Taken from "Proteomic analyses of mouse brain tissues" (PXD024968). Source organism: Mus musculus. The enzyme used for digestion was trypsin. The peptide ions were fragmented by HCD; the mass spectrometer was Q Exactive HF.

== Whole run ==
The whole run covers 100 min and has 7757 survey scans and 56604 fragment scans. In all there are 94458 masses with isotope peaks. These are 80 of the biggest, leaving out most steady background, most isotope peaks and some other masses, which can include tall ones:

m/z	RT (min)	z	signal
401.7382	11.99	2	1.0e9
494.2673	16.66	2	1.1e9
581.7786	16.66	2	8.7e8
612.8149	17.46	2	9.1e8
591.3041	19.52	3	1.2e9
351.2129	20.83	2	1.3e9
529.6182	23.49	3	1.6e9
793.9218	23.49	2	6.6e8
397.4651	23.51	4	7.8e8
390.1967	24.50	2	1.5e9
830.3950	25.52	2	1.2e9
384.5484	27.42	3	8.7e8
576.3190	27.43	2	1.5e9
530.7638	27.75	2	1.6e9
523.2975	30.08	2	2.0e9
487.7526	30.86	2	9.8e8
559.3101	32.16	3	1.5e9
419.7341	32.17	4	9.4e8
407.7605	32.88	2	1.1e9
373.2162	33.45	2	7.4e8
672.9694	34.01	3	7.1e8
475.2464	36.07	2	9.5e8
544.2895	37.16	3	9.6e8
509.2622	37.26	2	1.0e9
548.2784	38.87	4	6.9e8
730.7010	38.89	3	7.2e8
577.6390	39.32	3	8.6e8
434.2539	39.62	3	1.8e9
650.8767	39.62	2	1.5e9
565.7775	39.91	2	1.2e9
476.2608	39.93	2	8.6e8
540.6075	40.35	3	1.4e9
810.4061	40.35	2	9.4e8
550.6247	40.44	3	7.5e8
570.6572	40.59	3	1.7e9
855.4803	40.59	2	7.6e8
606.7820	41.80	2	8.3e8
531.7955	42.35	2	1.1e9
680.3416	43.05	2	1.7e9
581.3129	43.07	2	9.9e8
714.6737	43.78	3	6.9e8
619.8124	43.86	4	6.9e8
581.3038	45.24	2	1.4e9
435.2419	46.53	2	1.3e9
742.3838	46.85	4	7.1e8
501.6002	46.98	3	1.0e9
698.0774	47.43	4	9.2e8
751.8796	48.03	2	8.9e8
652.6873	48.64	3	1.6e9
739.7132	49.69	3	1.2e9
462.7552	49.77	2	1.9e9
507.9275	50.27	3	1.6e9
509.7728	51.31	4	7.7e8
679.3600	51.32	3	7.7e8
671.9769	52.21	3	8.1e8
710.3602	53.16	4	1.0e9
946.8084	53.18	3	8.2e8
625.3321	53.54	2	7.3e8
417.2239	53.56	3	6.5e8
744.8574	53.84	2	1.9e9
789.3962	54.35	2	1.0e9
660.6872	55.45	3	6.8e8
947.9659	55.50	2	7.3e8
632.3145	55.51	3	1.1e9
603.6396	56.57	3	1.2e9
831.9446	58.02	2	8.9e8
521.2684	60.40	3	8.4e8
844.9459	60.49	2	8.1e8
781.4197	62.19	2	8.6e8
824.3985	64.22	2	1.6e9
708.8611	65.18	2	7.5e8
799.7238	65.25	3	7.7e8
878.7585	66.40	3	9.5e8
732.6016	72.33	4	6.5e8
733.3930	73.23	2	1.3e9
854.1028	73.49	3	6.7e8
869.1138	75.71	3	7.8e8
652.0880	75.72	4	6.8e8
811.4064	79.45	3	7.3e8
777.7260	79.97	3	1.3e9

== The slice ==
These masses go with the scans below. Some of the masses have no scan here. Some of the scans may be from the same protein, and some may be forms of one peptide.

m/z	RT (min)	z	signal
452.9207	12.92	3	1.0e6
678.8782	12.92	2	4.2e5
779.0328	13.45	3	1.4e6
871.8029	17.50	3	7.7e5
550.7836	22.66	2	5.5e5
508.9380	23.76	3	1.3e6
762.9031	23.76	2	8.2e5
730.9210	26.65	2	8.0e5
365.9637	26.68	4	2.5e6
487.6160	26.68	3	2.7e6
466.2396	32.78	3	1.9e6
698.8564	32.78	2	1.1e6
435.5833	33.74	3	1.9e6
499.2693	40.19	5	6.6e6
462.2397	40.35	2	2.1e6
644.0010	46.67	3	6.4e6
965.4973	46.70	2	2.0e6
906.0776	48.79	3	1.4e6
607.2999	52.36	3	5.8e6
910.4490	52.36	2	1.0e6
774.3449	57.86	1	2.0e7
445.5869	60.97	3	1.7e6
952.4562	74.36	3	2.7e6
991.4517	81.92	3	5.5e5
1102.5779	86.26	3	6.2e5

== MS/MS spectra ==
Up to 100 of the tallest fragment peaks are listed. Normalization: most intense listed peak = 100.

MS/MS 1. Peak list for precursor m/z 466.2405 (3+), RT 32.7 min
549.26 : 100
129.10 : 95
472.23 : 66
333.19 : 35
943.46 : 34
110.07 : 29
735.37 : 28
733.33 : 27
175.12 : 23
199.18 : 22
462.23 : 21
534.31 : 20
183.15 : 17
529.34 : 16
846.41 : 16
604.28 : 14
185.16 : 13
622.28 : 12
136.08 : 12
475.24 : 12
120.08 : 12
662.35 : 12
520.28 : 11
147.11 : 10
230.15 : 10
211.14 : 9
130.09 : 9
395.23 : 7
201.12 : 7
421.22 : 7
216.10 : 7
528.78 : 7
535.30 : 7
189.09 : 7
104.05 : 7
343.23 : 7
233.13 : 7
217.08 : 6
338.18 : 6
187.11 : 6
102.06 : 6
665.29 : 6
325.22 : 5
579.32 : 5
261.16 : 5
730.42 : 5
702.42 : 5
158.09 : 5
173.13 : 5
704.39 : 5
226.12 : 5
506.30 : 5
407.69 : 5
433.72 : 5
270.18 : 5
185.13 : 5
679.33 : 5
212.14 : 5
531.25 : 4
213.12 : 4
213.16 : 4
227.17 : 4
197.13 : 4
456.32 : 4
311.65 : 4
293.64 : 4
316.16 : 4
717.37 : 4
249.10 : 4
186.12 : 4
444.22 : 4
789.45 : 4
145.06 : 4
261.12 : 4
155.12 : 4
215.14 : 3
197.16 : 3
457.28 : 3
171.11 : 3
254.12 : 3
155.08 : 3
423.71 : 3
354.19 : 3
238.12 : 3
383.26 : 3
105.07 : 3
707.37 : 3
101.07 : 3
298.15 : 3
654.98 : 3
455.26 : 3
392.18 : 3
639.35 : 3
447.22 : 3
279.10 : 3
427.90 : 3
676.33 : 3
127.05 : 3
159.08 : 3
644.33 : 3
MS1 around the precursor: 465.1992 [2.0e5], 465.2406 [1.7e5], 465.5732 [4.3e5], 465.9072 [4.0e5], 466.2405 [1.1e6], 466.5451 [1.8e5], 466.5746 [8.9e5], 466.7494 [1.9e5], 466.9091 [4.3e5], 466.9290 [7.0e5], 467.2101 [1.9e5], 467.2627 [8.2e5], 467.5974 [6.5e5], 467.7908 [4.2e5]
Top hit: SQKYDLLSEGTR
Certainty: 99%
Other possibilities: n/a
From: Obscurin (Obscn, A2AAJ9)
Fragment annotation:
ion	m/z
y1	175.12
y3	333.19
y4	462.23
y5	549.26
y6	662.35
b2	216.10
b5	622.28
b5(2+)	311.65
b6	735.37
y1-17	158.09
y3-17	316.16
y4-18	444.22
y5-18	531.25
y6-18	644.33
a6	707.37
KYDL internal	520.28
imm Q	101.07
imm E	102.06
imm Y	136.08

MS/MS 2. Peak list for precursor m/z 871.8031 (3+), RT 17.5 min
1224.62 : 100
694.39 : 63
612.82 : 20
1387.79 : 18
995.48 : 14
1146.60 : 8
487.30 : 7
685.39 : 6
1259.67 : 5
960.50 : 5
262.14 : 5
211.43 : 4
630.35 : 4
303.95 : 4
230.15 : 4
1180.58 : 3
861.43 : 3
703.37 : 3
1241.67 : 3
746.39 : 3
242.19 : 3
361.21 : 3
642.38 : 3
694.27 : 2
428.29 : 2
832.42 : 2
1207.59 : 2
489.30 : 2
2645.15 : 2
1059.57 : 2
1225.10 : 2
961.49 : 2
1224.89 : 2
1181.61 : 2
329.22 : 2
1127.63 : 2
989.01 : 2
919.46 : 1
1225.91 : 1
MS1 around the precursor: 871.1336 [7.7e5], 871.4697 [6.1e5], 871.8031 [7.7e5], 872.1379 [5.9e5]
Top hit: no reliable match

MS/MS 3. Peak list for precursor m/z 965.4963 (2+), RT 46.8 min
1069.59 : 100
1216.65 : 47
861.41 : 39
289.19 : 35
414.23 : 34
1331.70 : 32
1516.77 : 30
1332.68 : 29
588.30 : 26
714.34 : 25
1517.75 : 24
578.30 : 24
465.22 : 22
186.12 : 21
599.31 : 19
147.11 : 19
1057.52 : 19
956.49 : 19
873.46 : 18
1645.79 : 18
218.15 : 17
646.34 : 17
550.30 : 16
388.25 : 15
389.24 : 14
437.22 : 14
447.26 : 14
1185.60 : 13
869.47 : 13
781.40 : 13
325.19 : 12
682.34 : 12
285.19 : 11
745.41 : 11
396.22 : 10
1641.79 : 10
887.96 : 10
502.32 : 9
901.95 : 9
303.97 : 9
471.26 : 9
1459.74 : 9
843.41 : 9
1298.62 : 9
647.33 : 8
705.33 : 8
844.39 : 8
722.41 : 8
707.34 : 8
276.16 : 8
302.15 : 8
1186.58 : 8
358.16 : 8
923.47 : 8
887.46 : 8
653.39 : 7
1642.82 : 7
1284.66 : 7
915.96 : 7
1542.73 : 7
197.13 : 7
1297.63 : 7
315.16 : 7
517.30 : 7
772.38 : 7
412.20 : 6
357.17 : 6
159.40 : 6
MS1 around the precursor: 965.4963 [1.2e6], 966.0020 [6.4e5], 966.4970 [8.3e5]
Top hit: VGKEGQDFPVQVEEVAAK
Certainty: 99%
Other possibilities: n/a
From: Obscurin (Obscn, A2AAJ9)
Fragment annotation:
ion	m/z
y1	147.11
y2	218.15
y3	289.19
y4	388.25
y5	517.30
y6	646.34
y7	745.41
y8	873.46
y10	1069.59
y11	1216.65
y12	1331.70
y13	1459.74
y14	1516.77
y15	1645.79
y16(2+)	887.46
y17(2+)	915.96
b3	285.19
b4	414.23
b5	471.26
b6	599.31
b7	714.34
b8	861.41
b10	1057.52
b11	1185.60
b12	1284.66
b13(2+)	707.34
b14	1542.73
b15	1641.79
b4-18	396.22
b8-18	843.41
b8-17	844.39
precursor-18(2+)	956.49
GK internal	186.12
PV internal	197.13
GKE internal	315.16
PVQ internal	325.19
QVE internal	357.17
VEE internal	358.16
PVQVEE internal	682.34
y16(2+) M+1	887.96

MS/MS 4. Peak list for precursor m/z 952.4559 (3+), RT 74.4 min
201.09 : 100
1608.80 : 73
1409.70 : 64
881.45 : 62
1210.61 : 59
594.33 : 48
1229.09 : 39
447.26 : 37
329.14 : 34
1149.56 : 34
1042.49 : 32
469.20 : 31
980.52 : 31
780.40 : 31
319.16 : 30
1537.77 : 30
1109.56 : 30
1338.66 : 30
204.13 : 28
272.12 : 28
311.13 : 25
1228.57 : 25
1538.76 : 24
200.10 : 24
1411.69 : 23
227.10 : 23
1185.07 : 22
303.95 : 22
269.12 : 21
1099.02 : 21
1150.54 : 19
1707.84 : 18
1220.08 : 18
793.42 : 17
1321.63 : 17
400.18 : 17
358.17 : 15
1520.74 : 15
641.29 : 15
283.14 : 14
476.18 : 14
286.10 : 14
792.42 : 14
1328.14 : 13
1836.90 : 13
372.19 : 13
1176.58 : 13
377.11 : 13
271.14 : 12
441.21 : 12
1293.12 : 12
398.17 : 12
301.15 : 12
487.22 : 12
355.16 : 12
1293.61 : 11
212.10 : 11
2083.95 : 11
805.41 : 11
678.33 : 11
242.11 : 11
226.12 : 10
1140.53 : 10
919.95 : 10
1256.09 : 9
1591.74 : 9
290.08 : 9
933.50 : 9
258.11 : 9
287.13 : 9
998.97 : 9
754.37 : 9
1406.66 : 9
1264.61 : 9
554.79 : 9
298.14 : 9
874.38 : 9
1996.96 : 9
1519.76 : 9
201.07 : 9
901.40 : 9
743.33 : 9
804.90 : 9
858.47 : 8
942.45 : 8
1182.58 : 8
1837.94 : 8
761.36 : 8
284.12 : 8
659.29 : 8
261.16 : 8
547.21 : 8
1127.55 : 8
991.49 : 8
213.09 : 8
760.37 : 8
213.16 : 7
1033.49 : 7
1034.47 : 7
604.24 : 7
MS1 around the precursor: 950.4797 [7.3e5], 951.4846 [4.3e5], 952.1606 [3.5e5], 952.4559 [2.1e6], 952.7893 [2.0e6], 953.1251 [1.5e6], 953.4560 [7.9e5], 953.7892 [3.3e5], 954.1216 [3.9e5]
Top hit: AEAGASATLSC(+57.02)EVAQAQTEVTWFKDGK
Certainty: 99%
Other possibilities: n/a
From: Obscurin (Obscn, A2AAJ9)
Fragment annotation:
ion	m/z
y2	204.13
y3	319.16
y4	447.26
y5	594.33
y6	780.40
y7	881.45
y8	980.52
y9	1109.56
y10	1210.61
y11	1338.66
y12	1409.70
y13	1537.77
y14	1608.80
y14(2+)	804.90
y15	1707.84
y16	1836.90
y17	1996.96
y17(2+)	998.97
y18	2083.95
y18(2+)	1042.49
y19(2+)	1099.02
y20(2+)	1149.56
y21(2+)	1185.07
y22(2+)	1228.57
y25(2+)	1328.14
b2	201.09
b3	272.12
b4	329.14
b5	400.18
b6	487.22
b8	659.29
y3-18	301.15
y11-17	1321.63
y13-18	1519.76
y13-17	1520.74
y13-18(2+)	760.37
y14-17	1591.74
y18-18(2+)	1033.49
y22-17(2+)	1220.08
b4-18	311.13
b6-18	469.20
b8-18	641.29
b9-18	754.37
a5	372.19
AQ internal	200.10
EAG internal	258.11
AQA internal	271.14
AGAS internal	287.13
C(+57.02)E internal	290.08
SC(+57.02)E internal	377.11
SC(+57.02)EV internal	476.18
y14(2+) M+1	805.41

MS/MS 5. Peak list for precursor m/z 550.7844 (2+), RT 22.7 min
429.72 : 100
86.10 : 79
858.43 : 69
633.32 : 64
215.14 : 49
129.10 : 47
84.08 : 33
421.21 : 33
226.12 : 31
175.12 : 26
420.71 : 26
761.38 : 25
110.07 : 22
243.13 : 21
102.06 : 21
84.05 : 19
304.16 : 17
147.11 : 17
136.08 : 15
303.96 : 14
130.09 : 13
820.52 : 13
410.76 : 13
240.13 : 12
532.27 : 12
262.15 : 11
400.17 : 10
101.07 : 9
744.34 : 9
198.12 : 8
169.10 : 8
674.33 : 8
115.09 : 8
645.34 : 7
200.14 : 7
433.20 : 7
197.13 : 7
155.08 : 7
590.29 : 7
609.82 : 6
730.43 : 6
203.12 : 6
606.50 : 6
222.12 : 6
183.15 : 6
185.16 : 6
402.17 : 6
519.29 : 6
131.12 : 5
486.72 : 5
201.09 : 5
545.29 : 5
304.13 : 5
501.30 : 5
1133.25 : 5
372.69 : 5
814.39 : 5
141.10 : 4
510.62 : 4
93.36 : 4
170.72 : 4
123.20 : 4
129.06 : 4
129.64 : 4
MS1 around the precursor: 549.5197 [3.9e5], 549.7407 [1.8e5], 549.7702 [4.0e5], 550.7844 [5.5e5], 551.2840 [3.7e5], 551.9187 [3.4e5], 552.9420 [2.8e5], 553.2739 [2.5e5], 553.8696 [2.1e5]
Top hit: LEPQTVEER
Certainty: 99%
Other possibilities: n/a
From: Obscurin (Obscn, A2AAJ9)
Fragment annotation:
ion	m/z
y1	175.12
y2	304.16
y3	433.20
y4	532.27
y5	633.32
y6	761.38
y7	858.43
y7(2+)	429.72
b2	243.13
y7-18(2+)	420.71
y7-17(2+)	421.21
a2	215.14
PQ-28 internal	198.12
PQ internal	226.12
imm E-18	84.05
imm L/I	86.10
imm Q	101.07
imm E	102.06

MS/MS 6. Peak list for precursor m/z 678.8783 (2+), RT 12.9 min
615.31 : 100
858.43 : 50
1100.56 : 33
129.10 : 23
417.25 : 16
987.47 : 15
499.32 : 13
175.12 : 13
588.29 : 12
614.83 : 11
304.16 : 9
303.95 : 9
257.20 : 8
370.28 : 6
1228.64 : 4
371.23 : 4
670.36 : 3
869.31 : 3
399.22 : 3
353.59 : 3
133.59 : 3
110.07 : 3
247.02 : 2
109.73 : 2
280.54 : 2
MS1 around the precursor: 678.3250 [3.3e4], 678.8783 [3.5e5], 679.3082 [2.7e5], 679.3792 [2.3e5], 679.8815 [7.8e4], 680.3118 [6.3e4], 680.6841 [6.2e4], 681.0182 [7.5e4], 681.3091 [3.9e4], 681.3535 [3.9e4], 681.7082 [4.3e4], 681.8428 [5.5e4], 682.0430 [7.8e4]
Relative to scan 5, the neutral mass is about 256.19 Da heavier. Recurring here: scan 5's y1, y2 and y7. Shifted by that mass: that scan's b2 to 499.32 (b4 here).
Top hit: KKLEPQTVEER
Certainty: 99%
Other possibilities: n/a
From: Obscurin (Obscn, A2AAJ9)
Fragment annotation:
ion	m/z
y1	175.12
y2	304.16
y7	858.43
y8	987.47
y9	1100.56
y10(2+)	614.83
b2	257.20
b3	370.28
b4	499.32
y5-18	615.31
precursor-17(2+)	670.36
KLE internal	371.23

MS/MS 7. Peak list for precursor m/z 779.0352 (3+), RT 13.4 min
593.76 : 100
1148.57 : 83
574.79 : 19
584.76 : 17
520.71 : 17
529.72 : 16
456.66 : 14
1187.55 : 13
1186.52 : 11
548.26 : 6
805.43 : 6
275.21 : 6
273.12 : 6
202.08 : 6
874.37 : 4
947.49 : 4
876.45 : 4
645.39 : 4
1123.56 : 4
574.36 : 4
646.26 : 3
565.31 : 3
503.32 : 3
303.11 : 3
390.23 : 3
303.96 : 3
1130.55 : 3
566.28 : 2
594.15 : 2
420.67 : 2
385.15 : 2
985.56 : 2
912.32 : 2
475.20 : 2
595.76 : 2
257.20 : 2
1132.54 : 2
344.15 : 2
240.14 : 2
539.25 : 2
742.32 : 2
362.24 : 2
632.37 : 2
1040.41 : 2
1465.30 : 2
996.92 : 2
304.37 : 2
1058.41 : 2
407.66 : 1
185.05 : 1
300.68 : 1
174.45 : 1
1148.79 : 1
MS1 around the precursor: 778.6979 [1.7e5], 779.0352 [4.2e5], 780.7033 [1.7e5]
Top hit: QEMSM(+15.99)QIQPTAENWGTRRR
Certainty: 35%
Other possibilities: n/a
Fragment annotation:
ion	m/z
y5	645.39

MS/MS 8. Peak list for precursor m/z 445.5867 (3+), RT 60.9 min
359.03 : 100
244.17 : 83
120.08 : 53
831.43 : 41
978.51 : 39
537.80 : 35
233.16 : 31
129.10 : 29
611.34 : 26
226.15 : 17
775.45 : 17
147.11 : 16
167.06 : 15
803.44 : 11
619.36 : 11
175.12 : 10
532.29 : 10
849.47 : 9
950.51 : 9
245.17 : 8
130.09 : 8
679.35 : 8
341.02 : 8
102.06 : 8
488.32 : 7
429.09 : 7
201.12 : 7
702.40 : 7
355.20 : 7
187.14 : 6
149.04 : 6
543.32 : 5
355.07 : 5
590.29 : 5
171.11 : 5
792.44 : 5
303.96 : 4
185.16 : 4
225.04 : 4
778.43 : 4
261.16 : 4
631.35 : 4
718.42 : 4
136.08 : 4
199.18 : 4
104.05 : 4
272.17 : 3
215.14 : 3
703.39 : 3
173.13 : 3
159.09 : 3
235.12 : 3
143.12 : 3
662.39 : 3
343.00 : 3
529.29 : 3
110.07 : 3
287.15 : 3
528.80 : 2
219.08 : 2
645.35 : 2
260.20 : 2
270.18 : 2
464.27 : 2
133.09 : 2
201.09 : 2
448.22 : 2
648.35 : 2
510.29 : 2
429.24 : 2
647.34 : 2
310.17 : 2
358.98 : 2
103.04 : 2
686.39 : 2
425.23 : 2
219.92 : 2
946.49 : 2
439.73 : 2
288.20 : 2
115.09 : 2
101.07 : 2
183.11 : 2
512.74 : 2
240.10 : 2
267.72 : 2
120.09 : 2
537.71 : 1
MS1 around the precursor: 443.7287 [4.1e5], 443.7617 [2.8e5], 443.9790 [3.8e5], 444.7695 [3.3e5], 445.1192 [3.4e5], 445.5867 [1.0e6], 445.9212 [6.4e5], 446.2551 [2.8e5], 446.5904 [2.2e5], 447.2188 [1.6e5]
Top hit: LFFRLDVAEPK
Certainty: 99%
Other possibilities: n/a
From: Obscurin (Obscn, A2AAJ9)
Fragment annotation:
ion	m/z
y1	147.11
y2	244.17
y5	543.32
y8(2+)	464.27
y9(2+)	537.80
y10(2+)	611.34
b2	261.16
b6	792.44
y1-18	129.10
y1-17	130.09
y2-18	226.15
y3-18	355.20
y9-18(2+)	528.80
y9-17(2+)	529.29
a2	233.16
FRLD internal	532.29
imm E	102.06
imm F	120.08

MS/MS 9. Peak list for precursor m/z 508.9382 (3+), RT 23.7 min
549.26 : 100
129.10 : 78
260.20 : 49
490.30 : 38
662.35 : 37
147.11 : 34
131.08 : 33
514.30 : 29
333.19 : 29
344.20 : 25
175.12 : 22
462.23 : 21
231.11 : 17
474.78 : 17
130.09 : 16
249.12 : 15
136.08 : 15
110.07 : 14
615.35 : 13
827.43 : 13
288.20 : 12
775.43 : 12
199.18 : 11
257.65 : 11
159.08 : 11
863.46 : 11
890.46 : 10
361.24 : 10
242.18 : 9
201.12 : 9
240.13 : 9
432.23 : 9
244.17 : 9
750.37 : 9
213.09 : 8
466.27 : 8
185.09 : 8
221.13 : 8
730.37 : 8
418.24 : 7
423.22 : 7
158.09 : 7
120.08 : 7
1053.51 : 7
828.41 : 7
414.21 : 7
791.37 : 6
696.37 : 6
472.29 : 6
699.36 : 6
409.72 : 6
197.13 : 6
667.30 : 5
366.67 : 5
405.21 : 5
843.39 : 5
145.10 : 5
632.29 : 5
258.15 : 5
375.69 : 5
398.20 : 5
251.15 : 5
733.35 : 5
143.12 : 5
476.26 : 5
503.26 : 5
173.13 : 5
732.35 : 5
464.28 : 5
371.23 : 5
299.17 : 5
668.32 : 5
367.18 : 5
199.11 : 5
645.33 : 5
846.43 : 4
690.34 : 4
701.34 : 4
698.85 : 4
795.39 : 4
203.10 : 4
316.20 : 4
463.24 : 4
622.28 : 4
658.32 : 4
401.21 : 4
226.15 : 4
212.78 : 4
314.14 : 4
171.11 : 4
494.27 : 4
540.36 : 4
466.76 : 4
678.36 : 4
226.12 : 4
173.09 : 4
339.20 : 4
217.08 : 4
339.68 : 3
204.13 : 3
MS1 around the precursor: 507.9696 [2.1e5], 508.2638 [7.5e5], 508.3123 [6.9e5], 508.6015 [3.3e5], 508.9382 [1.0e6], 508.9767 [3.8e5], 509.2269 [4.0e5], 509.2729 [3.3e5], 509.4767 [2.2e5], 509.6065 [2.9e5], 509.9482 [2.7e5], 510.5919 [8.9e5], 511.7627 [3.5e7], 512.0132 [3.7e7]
Compared with scan 1, this peptide measures about 128.09 Da heavier. Recurring here: scan 1's y1, y3, y4, y5 and y6. Moved by the same mass, divided by the ion's charge: that scan's b2 to 344.20 (b3 here), b5 to 750.37 (b6 here), b5(2+) to 375.69 (b6(2+) here), b6 to 863.46 (b7 here).
Top hit: KSQKYDLLSEGTR
Certainty: 99%
Other possibilities: n/a
From: Obscurin (Obscn, A2AAJ9)
Fragment annotation:
ion	m/z
y1	175.12
y3	333.19
y4	462.23
y5	549.26
y6	662.35
y7	775.43
y8	890.46
y9	1053.51
y12(2+)	698.85
b3	344.20
b4	472.29
b6	750.37
b6(2+)	375.69
b7	863.46
b7(2+)	432.23
y1-17	158.09
y6-17	645.33
y12-17(2+)	690.34
b2-17	199.11
b6-17	733.35
b6-17(2+)	367.18
b7-17	846.43
b7-18(2+)	423.22
a3	316.20
precursor-17(3+)	503.26
imm Y	136.08
Likely co-fragmented peptide: DKIHTTPDTPEIR, charge 3, m/z 508.27; its peaks: y2 288.20, b4 494.27, y4 514.30, y5 615.35, b6 696.37, y6 730.37, y7 827.43

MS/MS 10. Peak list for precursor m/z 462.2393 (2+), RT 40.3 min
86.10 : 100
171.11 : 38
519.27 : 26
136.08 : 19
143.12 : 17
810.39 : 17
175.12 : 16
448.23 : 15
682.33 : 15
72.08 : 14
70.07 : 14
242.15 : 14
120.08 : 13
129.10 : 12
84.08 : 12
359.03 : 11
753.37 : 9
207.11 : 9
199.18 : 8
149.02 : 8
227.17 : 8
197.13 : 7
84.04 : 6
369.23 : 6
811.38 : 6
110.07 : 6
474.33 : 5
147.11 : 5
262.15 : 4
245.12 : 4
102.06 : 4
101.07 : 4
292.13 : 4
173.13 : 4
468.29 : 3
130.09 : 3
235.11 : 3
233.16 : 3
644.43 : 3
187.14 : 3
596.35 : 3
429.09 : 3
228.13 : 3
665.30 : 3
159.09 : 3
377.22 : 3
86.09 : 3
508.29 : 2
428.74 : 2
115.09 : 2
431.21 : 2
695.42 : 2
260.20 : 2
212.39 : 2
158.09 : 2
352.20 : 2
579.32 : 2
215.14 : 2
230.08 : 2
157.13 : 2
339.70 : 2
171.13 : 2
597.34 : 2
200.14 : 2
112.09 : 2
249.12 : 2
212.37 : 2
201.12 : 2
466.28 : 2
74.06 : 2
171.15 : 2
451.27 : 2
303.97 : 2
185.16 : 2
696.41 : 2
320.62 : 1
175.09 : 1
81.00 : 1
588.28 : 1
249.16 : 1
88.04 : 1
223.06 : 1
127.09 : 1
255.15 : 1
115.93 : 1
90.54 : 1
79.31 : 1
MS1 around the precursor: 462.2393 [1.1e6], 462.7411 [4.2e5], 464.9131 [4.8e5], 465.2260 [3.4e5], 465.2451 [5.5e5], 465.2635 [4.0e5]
Top hit: LGAYAWSR
Certainty: 99%
Other possibilities: n/a
From: Obscurin (Obscn, A2AAJ9)
Fragment annotation:
ion	m/z
y1	175.12
y2	262.15
y3	448.23
y4	519.27
y5	682.33
y6	753.37
y7	810.39
b2	171.11
b3	242.15
y1-17	158.09
y2-17	245.12
y3-17	431.21
y5-17	665.30
a2	143.12
AY-28 internal	207.11
AY internal	235.11
GAY internal	292.13
imm L/I	86.10
imm R-17	112.09
imm Y	136.08
imm W	159.09

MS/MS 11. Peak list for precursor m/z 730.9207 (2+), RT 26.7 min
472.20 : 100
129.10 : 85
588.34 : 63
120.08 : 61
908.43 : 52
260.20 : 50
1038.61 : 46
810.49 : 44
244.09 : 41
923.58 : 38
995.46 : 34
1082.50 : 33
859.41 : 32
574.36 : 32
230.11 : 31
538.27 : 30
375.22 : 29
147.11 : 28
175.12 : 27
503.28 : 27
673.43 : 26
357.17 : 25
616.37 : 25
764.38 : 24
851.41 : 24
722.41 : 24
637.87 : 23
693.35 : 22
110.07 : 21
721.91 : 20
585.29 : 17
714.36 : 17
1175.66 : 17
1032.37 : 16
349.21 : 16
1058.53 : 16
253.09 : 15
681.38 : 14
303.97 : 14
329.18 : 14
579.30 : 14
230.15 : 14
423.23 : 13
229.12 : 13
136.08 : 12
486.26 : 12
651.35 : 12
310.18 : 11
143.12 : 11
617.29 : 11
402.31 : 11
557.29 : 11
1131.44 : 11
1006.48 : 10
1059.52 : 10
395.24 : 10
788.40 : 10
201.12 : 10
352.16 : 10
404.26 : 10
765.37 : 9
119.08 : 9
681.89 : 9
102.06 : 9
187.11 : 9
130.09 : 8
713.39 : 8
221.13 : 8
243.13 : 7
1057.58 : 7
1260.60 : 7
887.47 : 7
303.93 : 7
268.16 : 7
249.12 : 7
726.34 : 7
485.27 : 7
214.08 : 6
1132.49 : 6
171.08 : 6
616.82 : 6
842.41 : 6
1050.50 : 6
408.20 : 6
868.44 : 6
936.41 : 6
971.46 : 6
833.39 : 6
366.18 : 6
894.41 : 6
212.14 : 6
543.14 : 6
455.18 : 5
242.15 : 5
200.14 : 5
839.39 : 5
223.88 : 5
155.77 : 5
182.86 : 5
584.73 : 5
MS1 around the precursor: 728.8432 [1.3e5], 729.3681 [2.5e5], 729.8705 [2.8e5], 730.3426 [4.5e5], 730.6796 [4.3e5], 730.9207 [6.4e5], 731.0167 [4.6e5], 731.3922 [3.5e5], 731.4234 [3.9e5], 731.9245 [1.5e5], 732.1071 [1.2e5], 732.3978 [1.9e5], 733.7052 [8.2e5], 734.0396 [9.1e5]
Top hit: VSVHDLHVGITKR
Certainty: 99%
Other possibilities: n/a
From: Obscurin (Obscn, A2AAJ9)
Fragment annotation:
ion	m/z
y1	175.12
y3	404.26
y5	574.36
y6	673.43
y7	810.49
y8	923.58
y9	1038.61
y10	1175.66
y10(2+)	588.34
y11(2+)	637.87
y12(2+)	681.38
b2	187.11
b4	423.23
b5	538.27
b6	651.35
b7	788.40
b8	887.47
b10	1057.58
b3-18	268.16
a4	395.24
precursor-18(2+)	721.91
precursor-17(2+)	722.41
VHD internal	352.16
imm H	110.07
Likely co-fragmented peptide: TKSENGLEFTSSGSANTETTK, charge 3, m/z 730.35; its peaks: y1 147.11, b2 230.15, y3 349.21, y5 579.30, y6 693.35, y7 764.38, y8 851.41, b8 859.41, y9 908.43, y10 995.46, b9 1006.48, y11 1082.50

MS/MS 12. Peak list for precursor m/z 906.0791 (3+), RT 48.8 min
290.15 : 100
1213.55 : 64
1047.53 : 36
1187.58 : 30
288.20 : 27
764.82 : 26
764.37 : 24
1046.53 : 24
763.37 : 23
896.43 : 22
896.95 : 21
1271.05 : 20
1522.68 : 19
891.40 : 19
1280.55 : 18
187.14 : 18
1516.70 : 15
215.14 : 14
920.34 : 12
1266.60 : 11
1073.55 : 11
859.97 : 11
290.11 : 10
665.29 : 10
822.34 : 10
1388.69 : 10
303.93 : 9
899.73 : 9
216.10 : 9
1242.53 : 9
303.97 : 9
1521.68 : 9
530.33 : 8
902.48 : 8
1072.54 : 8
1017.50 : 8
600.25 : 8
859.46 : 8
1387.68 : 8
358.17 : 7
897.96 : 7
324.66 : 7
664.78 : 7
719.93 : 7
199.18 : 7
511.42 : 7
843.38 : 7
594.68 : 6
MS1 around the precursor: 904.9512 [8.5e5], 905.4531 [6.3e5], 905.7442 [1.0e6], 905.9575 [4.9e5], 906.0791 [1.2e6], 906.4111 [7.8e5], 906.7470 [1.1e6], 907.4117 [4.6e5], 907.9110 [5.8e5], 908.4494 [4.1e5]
Top hit: TLTVSGLREDDAEEYVC(+57.02)ESRDDR picked at isotope +1
Certainty: 90%
Other possibilities: n/a
From: Obscurin (Obscn, A2AAJ9)
Fragment annotation:
ion	m/z
y2	290.15
y5(2+)	324.66
y9(2+)	600.25
y10(2+)	664.78
y12(2+)	764.82
y13(2+)	822.34
b2	215.14
b10	1072.54
b11	1187.58
b13	1387.68
b14	1516.70
b21(2+)	1213.55
b22(2+)	1271.05
y7-17	920.34
y21-17(2+)	1242.53
a2	187.14
precursor-18(3+)	899.73
b10 M+1	1073.55

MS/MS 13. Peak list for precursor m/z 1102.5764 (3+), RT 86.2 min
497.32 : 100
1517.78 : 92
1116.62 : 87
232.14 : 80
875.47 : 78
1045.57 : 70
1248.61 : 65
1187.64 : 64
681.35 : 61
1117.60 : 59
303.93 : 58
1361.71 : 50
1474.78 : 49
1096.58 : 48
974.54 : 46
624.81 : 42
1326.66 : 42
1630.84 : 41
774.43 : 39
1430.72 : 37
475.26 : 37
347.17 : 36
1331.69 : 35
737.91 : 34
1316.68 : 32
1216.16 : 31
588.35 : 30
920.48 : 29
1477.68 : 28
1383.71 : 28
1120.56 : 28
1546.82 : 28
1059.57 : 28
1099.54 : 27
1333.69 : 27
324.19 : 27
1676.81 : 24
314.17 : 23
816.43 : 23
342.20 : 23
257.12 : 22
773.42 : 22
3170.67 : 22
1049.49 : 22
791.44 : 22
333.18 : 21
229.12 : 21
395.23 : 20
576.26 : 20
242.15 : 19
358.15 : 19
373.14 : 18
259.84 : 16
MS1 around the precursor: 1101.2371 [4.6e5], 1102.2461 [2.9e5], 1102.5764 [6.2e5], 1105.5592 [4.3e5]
Top hit: EVLAQLHEEAQLLAELSDQAAAVTWLKDGR picked at isotope +1
Certainty: 90%
Other possibilities: EVLAQLHEEAQLLAELSDQ(+0.98)AAAVTWLKDGR (5%)
Deamidation and a 13C precursor both add about 1 Da.
From: Obscurin (Obscn, A2AAJ9)
Fragment annotation, taking the likeliest candidate:
ion	m/z
y2	232.14
y3	347.17
y4	475.26
y5	588.35
y6	774.43
y7	875.47
y8	974.54
y9	1045.57
y10	1116.62
y11	1187.64
y13	1430.72
y14	1517.78
y15	1630.84
b2	229.12
b3	342.20
b7	791.44
b8	920.48
b10	1120.56
b11	1248.61
b11(2+)	624.81
b12	1361.71
b12(2+)	681.35
b13	1474.78
b13(2+)	737.91
b14(2+)	773.42
b3-18	324.19
b4-18	395.23
precursor-17(3+)	1096.58
QL internal	242.15
LAE internal	314.17

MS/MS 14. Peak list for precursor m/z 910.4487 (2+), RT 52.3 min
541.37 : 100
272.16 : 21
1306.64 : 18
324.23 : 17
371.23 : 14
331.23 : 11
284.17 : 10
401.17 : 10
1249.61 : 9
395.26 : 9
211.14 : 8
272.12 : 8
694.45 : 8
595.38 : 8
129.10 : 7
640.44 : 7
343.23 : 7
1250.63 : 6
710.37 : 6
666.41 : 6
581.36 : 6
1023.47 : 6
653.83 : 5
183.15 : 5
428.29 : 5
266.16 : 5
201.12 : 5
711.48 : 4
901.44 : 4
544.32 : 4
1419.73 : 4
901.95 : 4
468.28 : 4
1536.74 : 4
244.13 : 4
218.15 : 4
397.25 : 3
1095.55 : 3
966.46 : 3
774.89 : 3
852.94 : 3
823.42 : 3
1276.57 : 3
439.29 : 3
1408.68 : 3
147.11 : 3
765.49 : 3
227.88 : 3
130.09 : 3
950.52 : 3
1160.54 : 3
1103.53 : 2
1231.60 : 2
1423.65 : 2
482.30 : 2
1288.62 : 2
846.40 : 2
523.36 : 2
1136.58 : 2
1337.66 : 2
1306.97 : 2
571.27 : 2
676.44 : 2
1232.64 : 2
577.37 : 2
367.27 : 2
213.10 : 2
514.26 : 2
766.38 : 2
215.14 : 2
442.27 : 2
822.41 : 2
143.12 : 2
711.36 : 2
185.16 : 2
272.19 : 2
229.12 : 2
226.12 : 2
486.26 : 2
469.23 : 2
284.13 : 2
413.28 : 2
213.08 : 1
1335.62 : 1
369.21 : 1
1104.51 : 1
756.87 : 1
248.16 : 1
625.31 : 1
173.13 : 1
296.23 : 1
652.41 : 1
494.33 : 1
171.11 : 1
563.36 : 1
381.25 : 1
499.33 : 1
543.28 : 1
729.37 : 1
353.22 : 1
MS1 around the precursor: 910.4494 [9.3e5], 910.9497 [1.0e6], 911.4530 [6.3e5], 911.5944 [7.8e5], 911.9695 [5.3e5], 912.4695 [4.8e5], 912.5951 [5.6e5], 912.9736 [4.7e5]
Top hit: DGVELGPSDKYDFLHK
Certainty: 99%
Other possibilities: n/a
From: Obscurin (Obscn, A2AAJ9)
Fragment annotation:
ion	m/z
y1	147.11
y2	284.17
y3	397.25
y4	544.32
y6	822.41
y7	950.52
y10	1249.61
y10(2+)	625.31
y11	1306.64
y11(2+)	653.83
y12	1419.73
y12(2+)	710.37
y13(2+)	774.89
y15(2+)	852.94
b3	272.12
b4	401.17
b5	514.26
b6	571.27
b12	1276.57
b13	1423.65
b14	1536.74
y1-18	129.10
y1-17	130.09
y2-18	266.16
y10-18	1231.60
y11-18	1288.62
y13-17(2+)	766.38
a3	244.13
a5	486.26
a6	543.28
precursor-18(2+)	901.44
precursor-17(2+)	901.95

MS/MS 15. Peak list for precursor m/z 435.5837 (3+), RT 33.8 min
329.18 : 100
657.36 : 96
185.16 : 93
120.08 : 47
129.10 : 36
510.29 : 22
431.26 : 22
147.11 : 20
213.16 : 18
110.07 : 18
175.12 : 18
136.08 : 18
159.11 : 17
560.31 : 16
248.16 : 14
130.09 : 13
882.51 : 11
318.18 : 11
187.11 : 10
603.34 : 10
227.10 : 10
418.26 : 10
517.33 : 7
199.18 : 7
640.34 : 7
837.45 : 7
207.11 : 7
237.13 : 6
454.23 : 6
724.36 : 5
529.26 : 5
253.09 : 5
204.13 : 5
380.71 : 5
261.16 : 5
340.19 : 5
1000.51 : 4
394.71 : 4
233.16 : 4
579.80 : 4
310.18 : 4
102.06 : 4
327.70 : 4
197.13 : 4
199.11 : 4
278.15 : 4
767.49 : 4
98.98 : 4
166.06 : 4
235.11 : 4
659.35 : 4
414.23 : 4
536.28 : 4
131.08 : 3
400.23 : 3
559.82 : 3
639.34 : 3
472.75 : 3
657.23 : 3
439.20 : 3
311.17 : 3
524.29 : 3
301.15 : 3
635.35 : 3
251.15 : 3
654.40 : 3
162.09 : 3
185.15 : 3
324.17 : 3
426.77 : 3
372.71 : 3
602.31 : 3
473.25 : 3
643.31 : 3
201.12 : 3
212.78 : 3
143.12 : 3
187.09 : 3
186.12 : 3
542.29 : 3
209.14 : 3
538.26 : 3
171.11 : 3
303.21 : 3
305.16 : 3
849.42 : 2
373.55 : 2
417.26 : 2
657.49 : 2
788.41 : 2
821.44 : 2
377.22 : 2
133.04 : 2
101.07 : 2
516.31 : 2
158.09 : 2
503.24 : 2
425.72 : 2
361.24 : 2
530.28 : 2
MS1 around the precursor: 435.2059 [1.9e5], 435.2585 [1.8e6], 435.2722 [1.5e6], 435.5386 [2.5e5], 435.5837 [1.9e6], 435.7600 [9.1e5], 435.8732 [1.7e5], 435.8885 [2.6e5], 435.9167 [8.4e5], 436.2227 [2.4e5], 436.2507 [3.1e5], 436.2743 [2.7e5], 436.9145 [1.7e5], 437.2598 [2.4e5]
Against scan 11, the neutral mass is about 156.10 Da lighter. Recurring here: scan 11's b2, b5 and b7. Shifted by that mass: that scan's y3 to 248.16 (y2 here), y5 to 418.26 (y4 here), y6 to 517.33 (y5 here), y7 to 654.40 (y6 here), y8 to 767.49 (y7 here).
Top hit: VSVHDLHVGITK
Certainty: 99%
Other possibilities: n/a
From: Obscurin (Obscn, A2AAJ9)
Fragment annotation:
ion	m/z
y1	147.11
y2	248.16
y3	361.24
y4	418.26
y5	517.33
y6	654.40
y6(2+)	327.70
y7	767.49
y8	882.51
y9(2+)	510.29
y10(2+)	559.82
y10(3+)	373.55
y11(2+)	603.34
b2	187.11
b5	538.26
b7	788.41
b7(2+)	394.71
b9(2+)	472.75
y1-18	129.10
y1-17	130.09
y4-17(2+)	201.12
a2	159.11
SVH internal	324.17
SVHD internal	439.20
HDLH internal	503.24
imm H	110.07
Likely co-fragmented peptide: VIPELNGK, charge 2, m/z 435.26; its peaks: y2 204.13, b2 213.16, y3 318.18, y4 431.26, y5 560.31, y6 657.36

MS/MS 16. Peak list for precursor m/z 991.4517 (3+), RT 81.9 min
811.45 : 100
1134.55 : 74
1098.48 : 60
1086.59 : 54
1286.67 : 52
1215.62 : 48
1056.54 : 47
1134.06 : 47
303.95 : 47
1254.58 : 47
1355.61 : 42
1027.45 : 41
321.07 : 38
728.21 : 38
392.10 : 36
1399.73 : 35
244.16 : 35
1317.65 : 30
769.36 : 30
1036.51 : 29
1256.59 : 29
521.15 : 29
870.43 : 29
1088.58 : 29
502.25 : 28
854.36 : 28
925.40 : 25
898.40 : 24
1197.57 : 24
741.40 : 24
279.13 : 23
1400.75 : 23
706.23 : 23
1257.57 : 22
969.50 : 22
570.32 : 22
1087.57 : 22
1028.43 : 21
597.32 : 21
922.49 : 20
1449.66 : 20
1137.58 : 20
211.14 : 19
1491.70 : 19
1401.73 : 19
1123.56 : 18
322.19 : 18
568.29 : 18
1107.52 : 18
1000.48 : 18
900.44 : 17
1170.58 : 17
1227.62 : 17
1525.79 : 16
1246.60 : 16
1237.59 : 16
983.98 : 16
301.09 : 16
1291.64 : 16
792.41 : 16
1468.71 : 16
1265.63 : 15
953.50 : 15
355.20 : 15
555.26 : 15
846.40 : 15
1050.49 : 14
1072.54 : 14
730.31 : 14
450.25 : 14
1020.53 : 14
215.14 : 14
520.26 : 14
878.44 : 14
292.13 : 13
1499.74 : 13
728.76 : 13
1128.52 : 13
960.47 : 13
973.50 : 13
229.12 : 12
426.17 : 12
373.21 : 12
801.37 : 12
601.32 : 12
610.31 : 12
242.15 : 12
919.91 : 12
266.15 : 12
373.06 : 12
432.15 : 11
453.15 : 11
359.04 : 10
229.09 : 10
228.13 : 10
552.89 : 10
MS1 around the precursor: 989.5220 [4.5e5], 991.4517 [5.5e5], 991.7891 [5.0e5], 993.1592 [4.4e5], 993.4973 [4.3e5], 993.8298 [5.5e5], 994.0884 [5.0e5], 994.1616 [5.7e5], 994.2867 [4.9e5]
Top hit: C(+57.02)HEAGWLATTEFTITGVAEEGDFQFR
Certainty: 99%
Other possibilities: n/a
From: Obscurin (Obscn, A2AAJ9)
Fragment annotation:
ion	m/z
y2	322.19
y3	450.25
y4	597.32
y6	769.36
y7	898.40
y8	1027.45
y9	1098.48
y10	1197.57
y11	1254.58
y12	1355.61
y13	1468.71
b7	854.36
b8	925.40
y20-18(2+)	1107.52

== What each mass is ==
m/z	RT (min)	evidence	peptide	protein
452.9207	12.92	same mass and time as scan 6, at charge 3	KKLEPQTVEER	Obscn
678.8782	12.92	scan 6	KKLEPQTVEER	Obscn
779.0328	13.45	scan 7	QEMSM(+15.99)QIQPTAENWGTRRR (only a guess)	-
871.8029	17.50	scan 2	not assigned	-
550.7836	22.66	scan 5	LEPQTVEER	Obscn
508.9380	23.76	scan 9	KSQKYDLLSEGTR	Obscn
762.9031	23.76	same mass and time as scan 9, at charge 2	KSQKYDLLSEGTR	Obscn
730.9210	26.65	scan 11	VSVHDLHVGITKR	Obscn
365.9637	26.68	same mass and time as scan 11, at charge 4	VSVHDLHVGITKR	Obscn
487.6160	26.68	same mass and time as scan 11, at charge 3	VSVHDLHVGITKR	Obscn
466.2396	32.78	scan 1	SQKYDLLSEGTR	Obscn
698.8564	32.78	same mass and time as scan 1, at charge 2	SQKYDLLSEGTR	Obscn
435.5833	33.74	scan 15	VSVHDLHVGITK	Obscn
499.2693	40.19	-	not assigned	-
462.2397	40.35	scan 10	LGAYAWSR	Obscn
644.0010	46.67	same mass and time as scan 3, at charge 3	VGKEGQDFPVQVEEVAAK	Obscn
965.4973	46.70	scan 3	VGKEGQDFPVQVEEVAAK	Obscn
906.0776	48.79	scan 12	TLTVSGLREDDAEEYVC(+57.02)ESRDDR picked at isotope +1	Obscn
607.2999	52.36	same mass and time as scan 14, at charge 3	DGVELGPSDKYDFLHK	Obscn
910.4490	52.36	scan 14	DGVELGPSDKYDFLHK	Obscn
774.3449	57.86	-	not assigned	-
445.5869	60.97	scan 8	LFFRLDVAEPK	Obscn
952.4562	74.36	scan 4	AEAGASATLSC(+57.02)EVAQAQTEVTWFKDGK	Obscn
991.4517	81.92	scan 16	C(+57.02)HEAGWLATTEFTITGVAEEGDFQFR	Obscn
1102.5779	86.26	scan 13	EVLAQLHEEAQLLAELSDQAAAVTWLKDGR picked at isotope +1	Obscn

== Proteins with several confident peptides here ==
- Scans 1, 3, 4, 5, 6, 8, 9, 10, 11, 12, 13, 14, 15 and 16: 14 peptides of Obscurin (Obscn, A2AAJ9). These scans cover residues 553-586, 713-742, 967-993, 1862-1872, 2226-2243, 2297-2319, 2425-2435, 3114-3129, 3161-3173 and 3300-3312 of its 8886 residues.